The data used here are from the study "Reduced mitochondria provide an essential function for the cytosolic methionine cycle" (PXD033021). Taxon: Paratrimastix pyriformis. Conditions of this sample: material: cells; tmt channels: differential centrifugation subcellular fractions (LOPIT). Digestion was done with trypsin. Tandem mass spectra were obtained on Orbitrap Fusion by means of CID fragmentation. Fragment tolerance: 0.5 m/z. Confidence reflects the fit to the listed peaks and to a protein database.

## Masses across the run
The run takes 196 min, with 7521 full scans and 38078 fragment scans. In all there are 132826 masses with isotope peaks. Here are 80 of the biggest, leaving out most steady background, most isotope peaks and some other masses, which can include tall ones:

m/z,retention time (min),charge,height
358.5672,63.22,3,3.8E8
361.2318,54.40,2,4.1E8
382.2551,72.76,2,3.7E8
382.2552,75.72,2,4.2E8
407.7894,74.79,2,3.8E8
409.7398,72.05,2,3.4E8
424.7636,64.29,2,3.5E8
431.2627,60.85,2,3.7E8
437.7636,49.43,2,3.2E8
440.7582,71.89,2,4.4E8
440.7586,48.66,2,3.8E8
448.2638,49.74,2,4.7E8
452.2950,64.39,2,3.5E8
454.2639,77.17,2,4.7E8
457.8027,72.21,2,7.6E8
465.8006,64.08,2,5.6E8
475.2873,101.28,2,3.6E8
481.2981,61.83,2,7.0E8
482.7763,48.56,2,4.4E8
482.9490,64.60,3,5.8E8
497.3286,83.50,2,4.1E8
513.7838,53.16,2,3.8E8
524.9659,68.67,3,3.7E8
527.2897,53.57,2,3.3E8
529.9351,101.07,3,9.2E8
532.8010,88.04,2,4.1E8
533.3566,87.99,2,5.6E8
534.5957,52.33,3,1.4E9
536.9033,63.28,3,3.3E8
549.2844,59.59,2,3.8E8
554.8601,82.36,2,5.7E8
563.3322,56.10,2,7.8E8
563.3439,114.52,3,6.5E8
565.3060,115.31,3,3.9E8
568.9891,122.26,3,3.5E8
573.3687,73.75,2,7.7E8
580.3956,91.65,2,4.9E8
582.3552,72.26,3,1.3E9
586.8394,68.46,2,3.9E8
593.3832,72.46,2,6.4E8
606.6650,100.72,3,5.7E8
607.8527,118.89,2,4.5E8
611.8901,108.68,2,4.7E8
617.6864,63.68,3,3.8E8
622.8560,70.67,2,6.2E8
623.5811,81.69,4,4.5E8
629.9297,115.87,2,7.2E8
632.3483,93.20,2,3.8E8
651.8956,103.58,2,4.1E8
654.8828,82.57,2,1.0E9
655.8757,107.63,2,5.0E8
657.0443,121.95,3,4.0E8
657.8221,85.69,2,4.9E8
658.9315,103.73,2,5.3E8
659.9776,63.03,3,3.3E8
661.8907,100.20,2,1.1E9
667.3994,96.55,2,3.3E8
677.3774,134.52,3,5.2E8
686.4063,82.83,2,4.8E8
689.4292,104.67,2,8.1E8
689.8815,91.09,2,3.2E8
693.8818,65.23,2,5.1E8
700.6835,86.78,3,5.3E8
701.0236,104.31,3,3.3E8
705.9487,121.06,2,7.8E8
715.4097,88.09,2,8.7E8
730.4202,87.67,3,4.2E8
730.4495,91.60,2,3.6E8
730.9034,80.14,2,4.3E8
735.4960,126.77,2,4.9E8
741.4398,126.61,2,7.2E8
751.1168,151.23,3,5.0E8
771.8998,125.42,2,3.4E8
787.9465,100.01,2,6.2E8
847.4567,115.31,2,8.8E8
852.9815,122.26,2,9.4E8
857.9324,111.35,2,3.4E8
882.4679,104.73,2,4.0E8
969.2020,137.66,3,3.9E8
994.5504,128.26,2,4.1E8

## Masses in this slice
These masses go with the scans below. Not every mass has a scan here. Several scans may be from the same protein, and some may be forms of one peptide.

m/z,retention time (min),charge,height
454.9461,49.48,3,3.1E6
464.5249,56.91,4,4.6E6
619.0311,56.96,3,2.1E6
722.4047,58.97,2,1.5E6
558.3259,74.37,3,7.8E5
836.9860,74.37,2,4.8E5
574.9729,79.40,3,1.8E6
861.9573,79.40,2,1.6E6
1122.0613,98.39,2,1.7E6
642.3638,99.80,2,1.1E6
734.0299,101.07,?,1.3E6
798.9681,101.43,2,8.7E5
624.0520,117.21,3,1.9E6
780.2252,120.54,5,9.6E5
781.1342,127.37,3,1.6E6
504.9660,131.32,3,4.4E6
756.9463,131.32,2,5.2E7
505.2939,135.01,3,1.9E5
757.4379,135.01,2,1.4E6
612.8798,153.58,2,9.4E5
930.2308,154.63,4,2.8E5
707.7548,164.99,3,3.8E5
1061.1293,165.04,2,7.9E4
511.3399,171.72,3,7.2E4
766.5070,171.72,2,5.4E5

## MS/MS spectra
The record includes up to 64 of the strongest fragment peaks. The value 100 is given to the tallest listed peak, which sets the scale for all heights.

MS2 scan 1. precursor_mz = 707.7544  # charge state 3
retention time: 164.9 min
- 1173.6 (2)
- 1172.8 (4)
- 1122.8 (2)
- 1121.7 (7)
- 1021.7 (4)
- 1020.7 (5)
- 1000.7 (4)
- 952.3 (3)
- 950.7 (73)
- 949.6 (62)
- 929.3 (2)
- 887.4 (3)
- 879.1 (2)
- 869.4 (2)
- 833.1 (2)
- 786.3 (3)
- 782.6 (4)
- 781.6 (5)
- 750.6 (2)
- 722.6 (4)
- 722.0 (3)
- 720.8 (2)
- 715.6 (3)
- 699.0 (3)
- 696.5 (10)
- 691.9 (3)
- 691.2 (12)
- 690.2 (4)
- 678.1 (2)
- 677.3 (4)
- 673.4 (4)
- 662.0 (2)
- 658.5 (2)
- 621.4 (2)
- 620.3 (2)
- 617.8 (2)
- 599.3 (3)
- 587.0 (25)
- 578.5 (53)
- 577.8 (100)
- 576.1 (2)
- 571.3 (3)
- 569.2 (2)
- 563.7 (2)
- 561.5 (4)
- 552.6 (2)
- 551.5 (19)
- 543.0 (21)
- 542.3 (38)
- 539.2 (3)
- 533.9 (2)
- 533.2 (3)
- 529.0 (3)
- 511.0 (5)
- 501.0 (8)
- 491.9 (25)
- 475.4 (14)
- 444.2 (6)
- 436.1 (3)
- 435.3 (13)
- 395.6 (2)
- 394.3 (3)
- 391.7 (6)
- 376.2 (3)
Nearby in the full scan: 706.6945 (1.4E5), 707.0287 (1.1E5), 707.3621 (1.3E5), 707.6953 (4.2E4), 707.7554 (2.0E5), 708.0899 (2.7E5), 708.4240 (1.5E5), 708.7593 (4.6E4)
Peaks accounted for: b10-H2O++ 577.8; y9 949.6; b9-H2O++ 542.3; b10++ 587.0; b9++ 551.5; y9++ 475.4; y11 1121.7; y7 781.6; y10++ 511.0; y10 1020.7; y11++ 561.5; b10 1172.8; b8 1000.7; b5 715.6; y11 13C 1122.8
What it could be:
  [TMT6plex]-DGALEATLTAPAPLGLLLR, 90%

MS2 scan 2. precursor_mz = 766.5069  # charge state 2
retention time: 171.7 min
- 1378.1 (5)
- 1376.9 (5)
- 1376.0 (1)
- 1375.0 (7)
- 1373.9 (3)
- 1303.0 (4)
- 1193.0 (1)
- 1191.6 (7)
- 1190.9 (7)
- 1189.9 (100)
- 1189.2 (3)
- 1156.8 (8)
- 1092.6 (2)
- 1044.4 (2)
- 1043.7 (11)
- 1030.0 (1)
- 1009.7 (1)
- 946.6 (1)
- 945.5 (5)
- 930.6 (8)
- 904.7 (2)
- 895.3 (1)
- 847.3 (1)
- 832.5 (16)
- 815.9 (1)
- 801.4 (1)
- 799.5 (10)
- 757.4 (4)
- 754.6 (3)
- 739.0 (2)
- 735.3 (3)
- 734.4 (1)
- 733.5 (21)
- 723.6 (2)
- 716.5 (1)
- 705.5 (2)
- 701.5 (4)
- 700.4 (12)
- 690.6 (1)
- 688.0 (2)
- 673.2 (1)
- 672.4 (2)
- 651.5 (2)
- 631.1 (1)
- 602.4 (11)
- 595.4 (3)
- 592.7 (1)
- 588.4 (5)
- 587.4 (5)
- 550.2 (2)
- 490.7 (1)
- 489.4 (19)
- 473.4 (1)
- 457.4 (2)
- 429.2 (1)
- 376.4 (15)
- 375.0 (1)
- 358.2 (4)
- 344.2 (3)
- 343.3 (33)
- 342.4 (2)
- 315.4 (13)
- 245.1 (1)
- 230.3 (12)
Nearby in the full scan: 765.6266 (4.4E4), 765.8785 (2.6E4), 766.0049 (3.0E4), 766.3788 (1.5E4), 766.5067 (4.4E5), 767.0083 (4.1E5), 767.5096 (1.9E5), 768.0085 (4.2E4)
Peaks accounted for: y8 1189.9; b1 343.3; y4 733.5; y2 489.4; y5 832.5; y1 376.4; a1 315.4; b4 700.4; b7 1043.7; y3 602.4; b5 799.5; b6 930.6; b8 1156.8; y8 13C 1190.9; b3 587.4; y6 945.5; y1-H2O 358.2; b4 13C 701.5; y8++ 595.4; y7 1092.6; y6 13C 946.6; y4 13C 734.4
What it could be:
  [TMT6plex]-LPFLVMIIK[TMT6plex], 99%

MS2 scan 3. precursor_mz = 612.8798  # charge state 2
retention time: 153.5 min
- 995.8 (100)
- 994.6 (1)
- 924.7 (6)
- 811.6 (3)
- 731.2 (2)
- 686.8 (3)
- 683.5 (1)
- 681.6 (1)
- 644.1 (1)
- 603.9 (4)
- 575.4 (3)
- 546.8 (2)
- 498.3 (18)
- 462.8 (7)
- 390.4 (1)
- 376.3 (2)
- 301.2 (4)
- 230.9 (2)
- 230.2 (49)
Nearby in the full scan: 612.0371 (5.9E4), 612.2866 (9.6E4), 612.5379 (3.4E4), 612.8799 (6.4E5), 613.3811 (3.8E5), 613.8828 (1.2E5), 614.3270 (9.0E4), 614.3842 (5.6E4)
Peaks accounted for: b7 995.8; y3 230.2; b6 924.7; parent-H2O++ 603.9; y4 301.2; b5 811.6; b4 683.5
What it could be:
  [TMT6plex]-LNLLQLAPGG, 90%

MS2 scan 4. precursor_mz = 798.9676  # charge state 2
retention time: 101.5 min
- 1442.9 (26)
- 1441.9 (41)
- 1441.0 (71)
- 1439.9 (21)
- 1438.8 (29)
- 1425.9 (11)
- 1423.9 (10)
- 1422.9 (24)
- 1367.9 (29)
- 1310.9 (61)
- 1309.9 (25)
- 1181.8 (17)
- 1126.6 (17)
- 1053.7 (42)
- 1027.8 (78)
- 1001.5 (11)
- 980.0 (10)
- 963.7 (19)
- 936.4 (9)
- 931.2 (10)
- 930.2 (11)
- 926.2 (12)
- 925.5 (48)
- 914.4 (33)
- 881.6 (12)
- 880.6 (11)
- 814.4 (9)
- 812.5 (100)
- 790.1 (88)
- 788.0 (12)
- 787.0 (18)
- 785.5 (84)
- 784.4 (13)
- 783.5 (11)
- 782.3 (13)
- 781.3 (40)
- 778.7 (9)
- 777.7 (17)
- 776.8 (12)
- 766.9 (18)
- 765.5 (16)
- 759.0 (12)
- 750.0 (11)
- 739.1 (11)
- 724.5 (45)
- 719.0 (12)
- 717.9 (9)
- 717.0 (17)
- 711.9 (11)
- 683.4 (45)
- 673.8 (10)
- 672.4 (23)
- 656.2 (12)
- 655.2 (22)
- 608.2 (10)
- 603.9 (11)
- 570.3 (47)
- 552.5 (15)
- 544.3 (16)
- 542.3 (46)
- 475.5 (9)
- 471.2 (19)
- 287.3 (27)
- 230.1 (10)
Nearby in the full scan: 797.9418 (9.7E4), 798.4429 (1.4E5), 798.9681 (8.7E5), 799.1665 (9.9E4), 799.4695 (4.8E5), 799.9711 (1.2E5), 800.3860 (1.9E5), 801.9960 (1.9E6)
Peaks accounted for: b6 812.5; parent-H2O++ 790.1; y6 785.5; y8 1027.8; y11 1310.9; b7 925.5; b4 570.3; a4 542.3; b5 683.4; b8 1053.7; y7 914.4; b1 287.3; b10 1309.9; b11 1422.9; y5 672.4; b3 471.2; y9 1126.6; b9 1181.8; y4 544.3; b4-H2O 552.5; b11 13C 1423.9
What it could be:
  [TMT6plex]-GPSVLEIQQQLR, 99%

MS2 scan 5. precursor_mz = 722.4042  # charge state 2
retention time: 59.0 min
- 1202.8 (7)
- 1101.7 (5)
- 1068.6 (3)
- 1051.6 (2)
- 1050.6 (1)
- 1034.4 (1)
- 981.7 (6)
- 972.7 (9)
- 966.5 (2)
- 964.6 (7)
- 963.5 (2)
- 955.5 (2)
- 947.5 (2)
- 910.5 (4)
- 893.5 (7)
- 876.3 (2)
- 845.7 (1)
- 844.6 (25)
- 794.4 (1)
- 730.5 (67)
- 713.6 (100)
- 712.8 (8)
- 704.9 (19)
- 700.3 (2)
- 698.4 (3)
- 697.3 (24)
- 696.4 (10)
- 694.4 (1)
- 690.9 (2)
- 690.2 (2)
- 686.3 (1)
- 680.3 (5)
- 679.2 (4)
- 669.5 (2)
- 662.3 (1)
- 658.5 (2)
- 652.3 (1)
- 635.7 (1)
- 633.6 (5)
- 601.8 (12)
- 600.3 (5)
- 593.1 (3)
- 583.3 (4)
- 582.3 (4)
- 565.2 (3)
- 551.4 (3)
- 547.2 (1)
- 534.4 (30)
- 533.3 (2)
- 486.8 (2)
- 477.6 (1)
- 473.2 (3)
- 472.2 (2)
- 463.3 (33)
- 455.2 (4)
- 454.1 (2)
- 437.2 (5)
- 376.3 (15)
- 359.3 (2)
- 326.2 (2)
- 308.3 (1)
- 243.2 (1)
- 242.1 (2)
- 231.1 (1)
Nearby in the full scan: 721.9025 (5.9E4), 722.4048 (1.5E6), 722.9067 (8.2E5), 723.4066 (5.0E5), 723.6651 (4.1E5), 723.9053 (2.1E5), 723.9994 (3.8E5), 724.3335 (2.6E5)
Peaks accounted for: parent-H2O++ 713.6; y5 730.5; y2 463.3; y3 534.4; y6 844.6; b6-NH3 697.3; y1 376.3; y9++ 601.8; b6-H2O 696.4; y7 972.7; y9 1202.8; b8-NH3 893.5; b9-NH3 964.6; b9 981.7; y4 633.6; b5 600.3; y8 1101.7; b5-NH3 583.3; b8 910.5; b4-NH3 455.2; b5-H2O 582.3; b10 1068.6; y8++ 551.4; b6-NH3 13C 698.4; y7++ 486.8; y1-NH3 359.3; b3-NH3 326.2; b4-H2O 454.1; y10++ 658.5; y6 13C 845.7
What it could be:
  QLTEQNPVASK[TMT6plex], 99%

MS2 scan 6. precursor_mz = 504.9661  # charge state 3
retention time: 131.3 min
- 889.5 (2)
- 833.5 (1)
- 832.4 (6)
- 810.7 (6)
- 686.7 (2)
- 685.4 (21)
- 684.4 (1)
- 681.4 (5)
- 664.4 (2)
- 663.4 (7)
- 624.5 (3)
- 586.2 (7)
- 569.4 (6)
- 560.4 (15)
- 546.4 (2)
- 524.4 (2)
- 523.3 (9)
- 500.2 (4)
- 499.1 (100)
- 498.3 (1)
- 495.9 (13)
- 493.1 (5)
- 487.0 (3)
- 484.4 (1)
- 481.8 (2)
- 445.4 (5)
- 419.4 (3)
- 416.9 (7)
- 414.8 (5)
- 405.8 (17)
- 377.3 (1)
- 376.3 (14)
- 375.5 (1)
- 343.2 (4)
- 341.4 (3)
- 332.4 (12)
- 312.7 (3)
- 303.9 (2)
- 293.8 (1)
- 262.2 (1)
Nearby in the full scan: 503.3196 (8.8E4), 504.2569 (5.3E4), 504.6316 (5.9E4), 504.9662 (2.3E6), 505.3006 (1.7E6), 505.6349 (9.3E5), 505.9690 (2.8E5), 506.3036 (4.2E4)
Peaks accounted for: parent-H2O+++ 499.1; b4 685.4; y5-H2O++ 405.8; b8-H2O++ 560.4; y1 376.3; b7++ 495.9; y4-H2O++ 332.4; y2 523.3; y4-H2O 663.4; b3 586.2; b5++ 416.9; b5 832.4; y4 681.4; y5++ 414.8; b6++ 445.4; y3++ 312.7; y4++ 341.4; b6 889.5; y2 13C 524.4; y4-H2O 13C 664.4; y1 13C 377.3; b5 13C 833.5
What it could be:
  [TMT6plex]-LDQVFGTFK[TMT6plex], 99%

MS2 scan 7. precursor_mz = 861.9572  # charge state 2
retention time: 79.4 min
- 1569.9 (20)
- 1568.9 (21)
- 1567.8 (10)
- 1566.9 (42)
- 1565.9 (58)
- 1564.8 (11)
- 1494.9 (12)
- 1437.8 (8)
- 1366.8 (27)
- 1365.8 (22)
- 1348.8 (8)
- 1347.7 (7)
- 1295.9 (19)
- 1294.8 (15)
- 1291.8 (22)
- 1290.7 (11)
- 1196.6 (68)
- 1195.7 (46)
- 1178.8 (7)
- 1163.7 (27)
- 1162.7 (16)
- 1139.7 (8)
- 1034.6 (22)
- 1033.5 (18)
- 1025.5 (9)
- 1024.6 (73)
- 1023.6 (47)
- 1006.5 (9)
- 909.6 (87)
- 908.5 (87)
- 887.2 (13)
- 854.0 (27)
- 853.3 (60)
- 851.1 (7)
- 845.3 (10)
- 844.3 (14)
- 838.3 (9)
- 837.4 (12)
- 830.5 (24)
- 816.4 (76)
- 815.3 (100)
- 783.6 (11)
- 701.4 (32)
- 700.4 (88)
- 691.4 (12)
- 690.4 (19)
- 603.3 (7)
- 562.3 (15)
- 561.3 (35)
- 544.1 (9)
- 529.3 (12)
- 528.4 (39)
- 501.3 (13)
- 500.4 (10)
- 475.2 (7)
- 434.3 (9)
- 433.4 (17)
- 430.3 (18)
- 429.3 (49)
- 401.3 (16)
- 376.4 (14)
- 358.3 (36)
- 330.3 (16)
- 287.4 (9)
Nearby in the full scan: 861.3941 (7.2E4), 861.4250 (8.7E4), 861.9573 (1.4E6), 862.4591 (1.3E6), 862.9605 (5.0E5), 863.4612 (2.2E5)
Peaks accounted for: b7 815.3; b6 700.4; y6 908.5; parent-H2O++ 853.3; b3 429.3; y7 1023.6; y9 1195.7; b4 528.4; b2 358.3; y3 561.3; b6 13C 701.4; y11 1365.8; y4 690.4; b9 1033.5; b3 13C 430.3; y2 433.4; a2 330.3; a3 401.3; b10 1162.7; y3 13C 562.3; y10 1294.8; y1 376.4; b4 13C 529.3; y5 837.4; b11 1290.7; a4 500.4; y7-NH3 1006.5; y11-NH3 1348.8; y9-NH3 1178.8
What it could be:
  [TMT6plex]-GAAVGDDAFEQGK[TMT6plex], 99%

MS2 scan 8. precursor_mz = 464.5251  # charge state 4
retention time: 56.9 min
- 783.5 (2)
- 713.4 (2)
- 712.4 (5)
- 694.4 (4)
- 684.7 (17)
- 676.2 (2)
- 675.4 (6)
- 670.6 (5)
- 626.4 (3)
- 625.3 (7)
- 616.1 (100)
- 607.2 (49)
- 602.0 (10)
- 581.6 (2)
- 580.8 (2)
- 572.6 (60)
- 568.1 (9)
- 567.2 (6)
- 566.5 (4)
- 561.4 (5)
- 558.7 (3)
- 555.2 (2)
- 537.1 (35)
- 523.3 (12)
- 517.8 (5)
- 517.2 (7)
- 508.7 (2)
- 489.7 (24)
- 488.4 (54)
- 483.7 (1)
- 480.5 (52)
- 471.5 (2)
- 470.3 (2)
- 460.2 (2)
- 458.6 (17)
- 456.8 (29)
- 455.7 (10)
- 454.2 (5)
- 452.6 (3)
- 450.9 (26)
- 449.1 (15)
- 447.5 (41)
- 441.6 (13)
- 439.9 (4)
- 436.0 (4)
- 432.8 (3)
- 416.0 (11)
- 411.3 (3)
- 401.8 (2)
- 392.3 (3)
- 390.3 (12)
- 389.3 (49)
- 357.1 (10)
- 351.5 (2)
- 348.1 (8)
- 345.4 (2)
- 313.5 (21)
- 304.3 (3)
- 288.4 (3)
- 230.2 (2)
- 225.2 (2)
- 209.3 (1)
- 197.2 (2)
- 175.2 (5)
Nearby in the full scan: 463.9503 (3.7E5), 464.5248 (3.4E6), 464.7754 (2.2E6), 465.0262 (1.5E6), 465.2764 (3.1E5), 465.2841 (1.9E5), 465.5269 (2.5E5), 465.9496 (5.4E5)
Peaks accounted for: b7++ 616.1; b6++ 572.6; y4 488.4; b4++ 480.5; b7-H2O++ 607.2; y3 389.3; b5++ 537.1; b8+++ 456.8; b9+++ 489.7; y5++ 313.5; b8++ 684.7; y8++ 449.1; y3 13C 390.3; b3++ 416.0; y6++ 357.1; y5 625.3; y6 712.4; y1 175.2; y7++ 392.3; y2 288.4; y5 13C 626.4; y6 13C 713.4; y7 783.5
What it could be:
  [TMT6plex]-K[TMT6plex]NEEIASHVTIR, 99%

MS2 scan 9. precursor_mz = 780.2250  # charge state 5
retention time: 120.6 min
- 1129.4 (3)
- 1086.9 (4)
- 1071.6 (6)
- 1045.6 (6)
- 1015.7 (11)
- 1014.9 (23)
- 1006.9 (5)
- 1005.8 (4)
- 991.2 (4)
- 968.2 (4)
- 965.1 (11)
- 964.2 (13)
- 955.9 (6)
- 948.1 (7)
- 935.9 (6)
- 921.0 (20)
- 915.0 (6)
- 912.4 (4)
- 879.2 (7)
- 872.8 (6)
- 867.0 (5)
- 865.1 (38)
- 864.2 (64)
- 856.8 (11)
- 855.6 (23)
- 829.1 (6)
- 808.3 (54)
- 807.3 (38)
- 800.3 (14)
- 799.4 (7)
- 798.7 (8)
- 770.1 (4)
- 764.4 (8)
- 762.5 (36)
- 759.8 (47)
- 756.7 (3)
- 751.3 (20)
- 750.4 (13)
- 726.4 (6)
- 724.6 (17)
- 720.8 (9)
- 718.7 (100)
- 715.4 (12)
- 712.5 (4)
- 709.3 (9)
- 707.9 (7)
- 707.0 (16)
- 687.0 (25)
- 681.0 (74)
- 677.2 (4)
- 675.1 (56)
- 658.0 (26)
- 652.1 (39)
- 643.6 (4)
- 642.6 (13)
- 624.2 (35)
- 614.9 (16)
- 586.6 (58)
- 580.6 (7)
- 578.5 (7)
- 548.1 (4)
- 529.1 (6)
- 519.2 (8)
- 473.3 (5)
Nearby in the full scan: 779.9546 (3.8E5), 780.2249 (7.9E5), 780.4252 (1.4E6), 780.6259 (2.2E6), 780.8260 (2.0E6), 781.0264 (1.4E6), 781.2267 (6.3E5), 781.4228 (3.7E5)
Peaks accounted for: y13++ 864.2; b19+++ 762.5; b15+++ 624.2; b16+++ 658.0; b17+++ 687.0; y16++ 1014.9; b18+++ or y4-H2O 724.6; y10++ 707.0; b20+++ 800.3; y9++ 642.6; y15++ 964.2; y11++ 750.4; b11++ 720.8; y2 473.3
What it could be:
  [TMT6plex]-AGYRPPVAMMHNSDITSIINSEQVQSVLRPK[TMT6plex], 99%

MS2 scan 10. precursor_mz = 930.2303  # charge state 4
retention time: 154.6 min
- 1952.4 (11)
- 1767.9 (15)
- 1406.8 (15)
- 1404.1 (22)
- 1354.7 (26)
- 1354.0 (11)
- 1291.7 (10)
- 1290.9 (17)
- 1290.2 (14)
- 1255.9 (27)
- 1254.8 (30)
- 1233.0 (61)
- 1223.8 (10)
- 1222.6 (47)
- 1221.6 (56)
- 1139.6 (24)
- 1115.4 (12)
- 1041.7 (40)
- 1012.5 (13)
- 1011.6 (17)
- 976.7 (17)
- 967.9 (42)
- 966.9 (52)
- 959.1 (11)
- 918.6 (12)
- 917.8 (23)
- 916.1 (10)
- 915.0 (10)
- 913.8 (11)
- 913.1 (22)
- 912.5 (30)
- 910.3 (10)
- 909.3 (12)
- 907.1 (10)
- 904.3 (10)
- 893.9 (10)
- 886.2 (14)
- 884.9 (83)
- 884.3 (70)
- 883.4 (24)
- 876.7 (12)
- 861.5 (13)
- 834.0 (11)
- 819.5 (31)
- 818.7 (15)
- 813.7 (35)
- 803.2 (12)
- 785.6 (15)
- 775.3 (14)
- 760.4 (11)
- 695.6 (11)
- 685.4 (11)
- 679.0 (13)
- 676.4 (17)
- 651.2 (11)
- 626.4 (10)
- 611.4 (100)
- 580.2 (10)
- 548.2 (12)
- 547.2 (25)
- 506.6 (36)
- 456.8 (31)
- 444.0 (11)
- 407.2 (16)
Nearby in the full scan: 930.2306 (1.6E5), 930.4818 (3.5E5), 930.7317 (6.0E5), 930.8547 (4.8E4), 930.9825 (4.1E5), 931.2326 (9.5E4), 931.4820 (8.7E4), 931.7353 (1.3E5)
Peaks accounted for: y11++ 611.4; y16++ 884.3; y22++ 1233.0; y11 1221.6; y11 13C 1222.6; y19++ 1041.7; b7++ 506.6; b5 813.7; b6++ 456.8; b6 912.5; b9 1254.8; b9 13C 1255.9; b8 1139.6; y25++ 1404.1; b7 1011.6; y14++ or a5 785.6; y16 1767.9; y13 1406.8; y23++ 1290.2; y7 775.3; b7 13C 1012.5; y24++ 1354.0; b4 685.4; y8 904.3
What it could be:
  [TMT6plex]-LTIQQVVQDPWVQSVPTYGQPGYEELAAESR, 90%

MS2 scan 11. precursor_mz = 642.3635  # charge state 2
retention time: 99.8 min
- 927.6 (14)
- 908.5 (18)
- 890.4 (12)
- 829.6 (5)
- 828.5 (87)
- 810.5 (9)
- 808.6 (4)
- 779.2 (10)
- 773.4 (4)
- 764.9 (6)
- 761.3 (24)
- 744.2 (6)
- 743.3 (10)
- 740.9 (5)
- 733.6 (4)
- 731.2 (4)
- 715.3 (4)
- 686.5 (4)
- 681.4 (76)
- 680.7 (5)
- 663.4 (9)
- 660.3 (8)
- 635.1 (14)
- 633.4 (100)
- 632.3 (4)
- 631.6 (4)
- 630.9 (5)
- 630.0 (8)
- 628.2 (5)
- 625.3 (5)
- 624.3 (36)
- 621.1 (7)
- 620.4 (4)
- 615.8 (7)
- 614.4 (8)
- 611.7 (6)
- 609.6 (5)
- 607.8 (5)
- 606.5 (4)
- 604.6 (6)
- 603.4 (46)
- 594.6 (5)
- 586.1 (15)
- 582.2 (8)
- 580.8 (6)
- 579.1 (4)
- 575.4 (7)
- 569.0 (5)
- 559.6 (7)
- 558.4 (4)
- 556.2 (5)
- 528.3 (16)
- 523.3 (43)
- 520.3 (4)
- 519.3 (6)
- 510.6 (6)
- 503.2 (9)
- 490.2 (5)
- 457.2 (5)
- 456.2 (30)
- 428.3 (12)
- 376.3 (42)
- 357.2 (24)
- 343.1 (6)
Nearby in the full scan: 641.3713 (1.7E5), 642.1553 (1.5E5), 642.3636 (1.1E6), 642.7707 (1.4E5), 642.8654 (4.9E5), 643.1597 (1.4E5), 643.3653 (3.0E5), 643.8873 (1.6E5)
Against scan 6, the neutral mass is about 229.16 Da lighter. Recurring here: that scan's y1, y2 and y4. Shifted by that mass: that scan's b3 to 357.2, b4 to 456.2, b5 to 603.4, b6 to 660.3.
Peaks accounted for: parent-H2O++ 633.4; y5 828.5; y4 681.4; b5 603.4; y2 523.3; y1 376.3; y3 624.3; b4 456.2; b7 761.3; b3 357.2; b8 908.5; y7++ 528.3; y8++ or b5-NH3 586.1; y6 927.6; b8-H2O 890.4; b7-H2O 743.3; y4-H2O 663.4; y5-H2O 810.5; b6 660.3; y5 13C 829.6; y3 13C 625.3; b4 13C 457.2
What it could be:
  LDQVFGTFK[TMT6plex], 99%

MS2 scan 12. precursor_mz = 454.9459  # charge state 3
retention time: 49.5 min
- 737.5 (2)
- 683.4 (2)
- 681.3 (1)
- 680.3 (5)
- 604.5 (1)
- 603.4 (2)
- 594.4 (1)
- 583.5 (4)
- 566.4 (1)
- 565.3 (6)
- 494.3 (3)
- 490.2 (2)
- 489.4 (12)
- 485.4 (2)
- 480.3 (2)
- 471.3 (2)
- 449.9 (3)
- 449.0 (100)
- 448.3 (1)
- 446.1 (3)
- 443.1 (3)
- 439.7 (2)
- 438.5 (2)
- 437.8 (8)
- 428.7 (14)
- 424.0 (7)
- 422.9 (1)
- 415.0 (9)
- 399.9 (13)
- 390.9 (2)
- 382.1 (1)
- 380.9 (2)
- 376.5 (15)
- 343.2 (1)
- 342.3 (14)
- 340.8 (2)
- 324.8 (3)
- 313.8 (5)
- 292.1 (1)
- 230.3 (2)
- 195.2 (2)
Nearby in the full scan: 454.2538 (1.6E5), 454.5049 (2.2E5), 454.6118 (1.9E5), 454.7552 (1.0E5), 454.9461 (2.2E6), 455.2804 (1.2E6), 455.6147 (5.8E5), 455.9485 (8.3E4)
Peaks accounted for: parent-H2O+++ 449.0; y4++ 342.3; b6-H2O++ 428.7; y5++ 399.9; y2 489.4; b6++ 437.8; b3 565.3; b4 680.3; y3++ 313.8; b7++ 494.3; b4++ 340.8; b7-H2O++ 485.4; y2-H2O 471.3; y4 683.4; b5 737.5; y2 13C 490.2; b4 13C 681.3; b3 13C 566.4
What it could be:
  [TMT6plex]-VVHN[Deamidated]GHLK[TMT6plex], 98%

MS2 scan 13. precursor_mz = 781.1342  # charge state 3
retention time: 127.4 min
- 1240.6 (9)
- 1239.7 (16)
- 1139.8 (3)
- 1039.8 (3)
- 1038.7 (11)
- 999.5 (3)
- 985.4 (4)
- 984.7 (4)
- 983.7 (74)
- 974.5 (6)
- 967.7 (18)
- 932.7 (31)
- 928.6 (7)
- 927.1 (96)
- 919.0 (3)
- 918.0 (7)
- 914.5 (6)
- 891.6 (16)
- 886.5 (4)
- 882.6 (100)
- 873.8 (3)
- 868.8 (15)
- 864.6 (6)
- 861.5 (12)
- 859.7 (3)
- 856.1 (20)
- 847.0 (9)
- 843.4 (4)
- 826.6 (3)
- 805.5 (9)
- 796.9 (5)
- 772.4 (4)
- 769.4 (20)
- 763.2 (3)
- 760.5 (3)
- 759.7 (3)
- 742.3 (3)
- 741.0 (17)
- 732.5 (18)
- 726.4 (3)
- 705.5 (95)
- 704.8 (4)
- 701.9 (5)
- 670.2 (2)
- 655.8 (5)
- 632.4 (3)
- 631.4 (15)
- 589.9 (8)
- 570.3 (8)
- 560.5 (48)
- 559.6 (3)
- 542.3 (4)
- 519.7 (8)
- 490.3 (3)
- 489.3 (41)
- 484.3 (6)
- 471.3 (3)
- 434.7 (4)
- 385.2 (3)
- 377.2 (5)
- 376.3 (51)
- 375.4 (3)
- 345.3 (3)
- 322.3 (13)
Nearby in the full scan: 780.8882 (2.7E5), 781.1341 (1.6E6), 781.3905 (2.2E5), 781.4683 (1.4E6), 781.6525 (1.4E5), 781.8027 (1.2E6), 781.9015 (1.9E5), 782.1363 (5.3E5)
Peaks accounted for: b16-H2O++ 882.6; b17++ 927.1; b12++ 705.5; b18++ 983.7; y1 376.3; y3 560.5; y2 489.3; y7 932.7; b15++ 856.1; b5 769.4; b7 967.7; y5 732.5; b13++ 741.0; b16++ 891.6; b6 868.8; y4 631.4; y6 861.5; b8 1038.7; b14++ 805.5; b15-H2O++ 847.0; b10-H2O++ 589.9; b9++ 570.3; y7-H2O 914.5; y1 13C 377.2; y2 13C 490.3; b9 1139.8; y4 13C 632.4; b8 13C 1039.8
What it could be:
  [TMT6plex]-AQQLVVVATGNVAETAALK[TMT6plex], 99%

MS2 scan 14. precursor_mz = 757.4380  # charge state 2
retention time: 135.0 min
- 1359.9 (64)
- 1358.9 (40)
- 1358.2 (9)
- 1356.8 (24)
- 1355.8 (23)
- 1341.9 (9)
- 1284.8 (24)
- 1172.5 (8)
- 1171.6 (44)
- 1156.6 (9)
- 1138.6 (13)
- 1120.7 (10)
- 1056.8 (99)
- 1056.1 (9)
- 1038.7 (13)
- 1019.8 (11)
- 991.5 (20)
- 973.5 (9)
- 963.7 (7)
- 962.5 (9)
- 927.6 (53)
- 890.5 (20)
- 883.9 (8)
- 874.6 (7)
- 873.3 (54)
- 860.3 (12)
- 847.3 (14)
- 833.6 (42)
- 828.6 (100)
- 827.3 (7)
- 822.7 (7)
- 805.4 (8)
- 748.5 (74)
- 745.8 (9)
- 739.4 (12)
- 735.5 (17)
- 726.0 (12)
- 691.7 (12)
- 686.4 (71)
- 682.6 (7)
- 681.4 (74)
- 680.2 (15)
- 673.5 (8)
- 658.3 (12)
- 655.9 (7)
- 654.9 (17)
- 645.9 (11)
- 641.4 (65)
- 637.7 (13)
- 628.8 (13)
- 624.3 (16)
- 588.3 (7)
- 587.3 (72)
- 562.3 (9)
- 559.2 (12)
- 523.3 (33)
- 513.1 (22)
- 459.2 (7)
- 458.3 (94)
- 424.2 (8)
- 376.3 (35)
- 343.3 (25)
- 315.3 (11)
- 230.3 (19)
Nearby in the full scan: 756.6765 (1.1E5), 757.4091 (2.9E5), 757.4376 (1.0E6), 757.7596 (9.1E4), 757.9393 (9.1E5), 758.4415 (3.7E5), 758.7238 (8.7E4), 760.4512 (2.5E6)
Against scan 6, this peptide measures about 0.98 Da heavier. Shared peaks include that scan's y1, y2 and y4.
Peaks accounted for: y5 828.6; b2 458.3; parent-H2O++ 748.5; y4 681.4; b3 587.3; b4 686.4; y6 927.6; y8 1171.6; b5 833.6; y1 376.3; y2 523.3; b1 343.3; b7 991.5; b6 890.5; y3 624.3; b8 1138.6; a3 559.2; a1 315.3; b7-H2O 973.5; a5 805.4; y8 13C 1172.5; b2 13C 459.2; b3 13C 588.3
What it could be:
  [TMT6plex]-LDQ[Deamidated]VFGTFK[TMT6plex], 99%

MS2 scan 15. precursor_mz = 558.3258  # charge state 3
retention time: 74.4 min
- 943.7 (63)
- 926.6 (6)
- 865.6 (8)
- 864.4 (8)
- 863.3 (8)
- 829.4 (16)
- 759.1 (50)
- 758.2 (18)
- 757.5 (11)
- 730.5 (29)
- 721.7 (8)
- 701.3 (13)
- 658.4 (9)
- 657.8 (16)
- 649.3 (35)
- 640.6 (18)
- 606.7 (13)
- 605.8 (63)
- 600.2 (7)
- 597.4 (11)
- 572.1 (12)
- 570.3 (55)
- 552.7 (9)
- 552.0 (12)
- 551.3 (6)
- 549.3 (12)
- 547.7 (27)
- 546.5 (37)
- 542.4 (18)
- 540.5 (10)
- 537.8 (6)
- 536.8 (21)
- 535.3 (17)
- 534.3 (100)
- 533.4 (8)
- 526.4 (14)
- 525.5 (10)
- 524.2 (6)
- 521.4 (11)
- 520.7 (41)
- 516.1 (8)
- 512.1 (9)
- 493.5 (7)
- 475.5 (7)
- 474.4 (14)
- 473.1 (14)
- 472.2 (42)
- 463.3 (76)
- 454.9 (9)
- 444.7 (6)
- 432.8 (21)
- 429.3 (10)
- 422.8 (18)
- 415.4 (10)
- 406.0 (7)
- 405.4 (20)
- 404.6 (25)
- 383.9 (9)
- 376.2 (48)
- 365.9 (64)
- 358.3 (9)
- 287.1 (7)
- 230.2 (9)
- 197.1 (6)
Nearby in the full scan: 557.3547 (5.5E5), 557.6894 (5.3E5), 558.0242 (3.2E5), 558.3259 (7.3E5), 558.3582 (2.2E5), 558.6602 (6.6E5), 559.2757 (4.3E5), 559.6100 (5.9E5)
Relative to scan 5, the neutral mass is about 229.16 Da heavier. The peaks in common include scan 5's y1, y2, y3, y5, y8++ and y10++. Moved by the same mass: that scan's b5 to 829.4.
Peaks accounted for: y3 534.3; y2 463.3; y5++ 365.9; b9++ 605.8; b8++ 570.3; y1 376.2; b6++ 472.2; b7++ 520.7; b10++ 649.3; y5 730.5; y6++ 422.8; y8-H2O++ 542.4; b10-H2O++ 640.6; y3 13C 535.3; b5 829.4; b4 701.3; b5++ 415.4; y10++ 658.4; b1 358.3; y8++ 551.3; b6-NH3 926.6
What it could be:
  [TMT6plex]-QLTEQNPVASK[TMT6plex], 99%

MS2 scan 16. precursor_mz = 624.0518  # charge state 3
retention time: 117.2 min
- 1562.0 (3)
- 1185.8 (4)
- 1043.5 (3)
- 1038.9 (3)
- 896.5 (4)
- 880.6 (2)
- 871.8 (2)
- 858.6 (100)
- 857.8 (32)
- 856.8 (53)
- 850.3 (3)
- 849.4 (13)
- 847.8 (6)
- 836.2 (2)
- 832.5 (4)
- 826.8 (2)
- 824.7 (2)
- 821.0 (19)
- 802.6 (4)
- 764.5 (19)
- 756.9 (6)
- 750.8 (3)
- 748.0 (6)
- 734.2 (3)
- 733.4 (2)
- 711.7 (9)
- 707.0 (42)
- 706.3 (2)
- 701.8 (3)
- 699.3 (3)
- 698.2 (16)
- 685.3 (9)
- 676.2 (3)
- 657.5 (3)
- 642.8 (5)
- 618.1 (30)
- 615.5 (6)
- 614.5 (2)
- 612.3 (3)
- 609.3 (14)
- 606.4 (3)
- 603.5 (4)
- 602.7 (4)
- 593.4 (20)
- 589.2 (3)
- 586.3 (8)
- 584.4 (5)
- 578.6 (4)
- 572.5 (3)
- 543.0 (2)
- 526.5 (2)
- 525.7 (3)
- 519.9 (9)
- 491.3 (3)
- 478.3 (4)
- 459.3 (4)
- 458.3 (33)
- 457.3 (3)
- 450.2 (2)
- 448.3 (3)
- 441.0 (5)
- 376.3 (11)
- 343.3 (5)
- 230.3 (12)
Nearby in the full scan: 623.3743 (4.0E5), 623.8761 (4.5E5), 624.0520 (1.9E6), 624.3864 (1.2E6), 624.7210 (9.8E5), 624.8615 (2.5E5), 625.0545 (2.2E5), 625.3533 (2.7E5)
Compared with scan 6, this peptide measures about 357.26 Da heavier. Shared peaks include scan 6's b3, b4, b5 and y1. Shifted by that mass, divided by the ion's charge: that scan's y2 to 880.6 (y3 here), y3++ to 491.3 (y4++ here), y4++ to 519.9 (y5++ here), y5++ to 593.4 (y6++ here).
Peaks accounted for: y8++ 707.0; b2 458.3; parent-H2O+++ 618.1; y6++ 593.4; y9++ 764.5; y8-H2O++ or y8-NH3++ 698.2; y1 376.3; b4 685.3; y5++ 519.9; b3 586.3; b9++ 748.0; y3++ 441.0; y6 1185.8; b5 832.5; b2 13C 459.3; y4++ 491.3; y3 880.6; y2 733.4
What it could be:
  [TMT6plex]-LDQVFGTFK[TMT6plex]K[TMT6plex], 99%

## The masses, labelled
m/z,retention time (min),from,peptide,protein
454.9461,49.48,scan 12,[TMT6plex]-VVHN[Deamidated]GHLK[TMT6plex],Cilia- and flagella-associated protein 20 (A0ABQ8U9N9)
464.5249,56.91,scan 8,[TMT6plex]-K[TMT6plex]NEEIASHVTIR,60S ribosomal protein L11 (A0ABQ8UFL0)
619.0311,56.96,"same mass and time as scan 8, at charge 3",[TMT6plex]-K[TMT6plex]NEEIASHVTIR,60S ribosomal protein L11 (A0ABQ8UFL0)
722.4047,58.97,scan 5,QLTEQNPVASK[TMT6plex],60S ribosomal protein L11 (A0ABQ8UFL0)
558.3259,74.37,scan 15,[TMT6plex]-QLTEQNPVASK[TMT6plex],60S ribosomal protein L11 (A0ABQ8UFL0)
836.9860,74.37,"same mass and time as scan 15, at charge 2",[TMT6plex]-QLTEQNPVASK[TMT6plex],60S ribosomal protein L11 (A0ABQ8UFL0)
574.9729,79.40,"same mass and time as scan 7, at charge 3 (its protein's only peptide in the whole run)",[TMT6plex]-GAAVGDDAFEQGK[TMT6plex],Glycoside-Pentoside-Hexuronide:Cation Symporter (MFS) (A0ABQ8UY63) (rests on one peptide)
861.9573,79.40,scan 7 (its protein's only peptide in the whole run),[TMT6plex]-GAAVGDDAFEQGK[TMT6plex],Glycoside-Pentoside-Hexuronide:Cation Symporter (MFS) (A0ABQ8UY63) (rests on one peptide)
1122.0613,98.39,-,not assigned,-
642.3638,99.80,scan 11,LDQVFGTFK[TMT6plex],60S ribosomal protein L4-B (A0ABQ8UQ40)
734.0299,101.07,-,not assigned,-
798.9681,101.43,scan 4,[TMT6plex]-GPSVLEIQQQLR,Serine threonine protein kinase (A0ABQ8ULJ4)
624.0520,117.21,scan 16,[TMT6plex]-LDQVFGTFK[TMT6plex]K[TMT6plex],60S ribosomal protein L4-B (A0ABQ8UQ40)
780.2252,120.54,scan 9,[TMT6plex]-AGYRPPVAMMHNSDITSIINSEQVQSVLRPK[TMT6plex],60S ribosomal protein L4-B (A0ABQ8UQ40)
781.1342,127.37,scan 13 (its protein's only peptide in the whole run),[TMT6plex]-AQQLVVVATGNVAETAALK[TMT6plex],Uncharacterized protein (A0ABQ8UU19) (rests on one peptide)
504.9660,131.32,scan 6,[TMT6plex]-LDQVFGTFK[TMT6plex],60S ribosomal protein L4-B (A0ABQ8UQ40)
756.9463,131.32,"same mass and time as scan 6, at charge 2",[TMT6plex]-LDQVFGTFK[TMT6plex],60S ribosomal protein L4-B (A0ABQ8UQ40)
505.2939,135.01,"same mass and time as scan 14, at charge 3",[TMT6plex]-LDQ[Deamidated]VFGTFK[TMT6plex],60S ribosomal protein L4-B (A0ABQ8UQ40)
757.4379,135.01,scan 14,[TMT6plex]-LDQ[Deamidated]VFGTFK[TMT6plex],60S ribosomal protein L4-B (A0ABQ8UQ40)
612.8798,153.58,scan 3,[TMT6plex]-LNLLQLAPGG,60S ribosomal protein L4-B (A0ABQ8UQ40)
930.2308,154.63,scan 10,[TMT6plex]-LTIQQVVQDPWVQSVPTYGQPGYEELAAESR,Serine threonine protein kinase (A0ABQ8ULJ4)
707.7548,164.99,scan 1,[TMT6plex]-DGALEATLTAPAPLGLLLR,Serine threonine protein kinase (A0ABQ8ULJ4)
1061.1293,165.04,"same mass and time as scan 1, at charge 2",[TMT6plex]-DGALEATLTAPAPLGLLLR,Serine threonine protein kinase (A0ABQ8ULJ4)
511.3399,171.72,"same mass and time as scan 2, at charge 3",[TMT6plex]-LPFLVMIIK[TMT6plex],Cilia- and flagella-associated protein 20 (A0ABQ8U9N9)
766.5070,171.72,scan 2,[TMT6plex]-LPFLVMIIK[TMT6plex],Cilia- and flagella-associated protein 20 (A0ABQ8U9N9)

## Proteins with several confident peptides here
- Scans 1, 4 and 10: 3 peptides of Serine threonine protein kinase (PAPYR_6891, A0ABQ8ULJ4). These scans cover residues 280-310, 373-384 and 399-417 of its 463 residues.
- Scans 2 and 12: 2 peptides of Cilia- and flagella-associated protein 20 (PAPYR_8917, A0ABQ8U9N9). These scans cover residues 39-46 and 84-92 of its 200 residues.
- Scans 3, 6, 9, 11, 14 and 16: 4 peptides of 60S ribosomal protein L4-B (PAPYR_3199, A0ABQ8UQ40). These scans cover residues 821-830, 846-855 and 861-891 of its 936 residues.
- Scans 5, 8 and 15: 2 peptides of 60S ribosomal protein L11 (PAPYR_9402, A0ABQ8UFL0). These scans cover residues 82-92 and 104-115 of its 489 residues.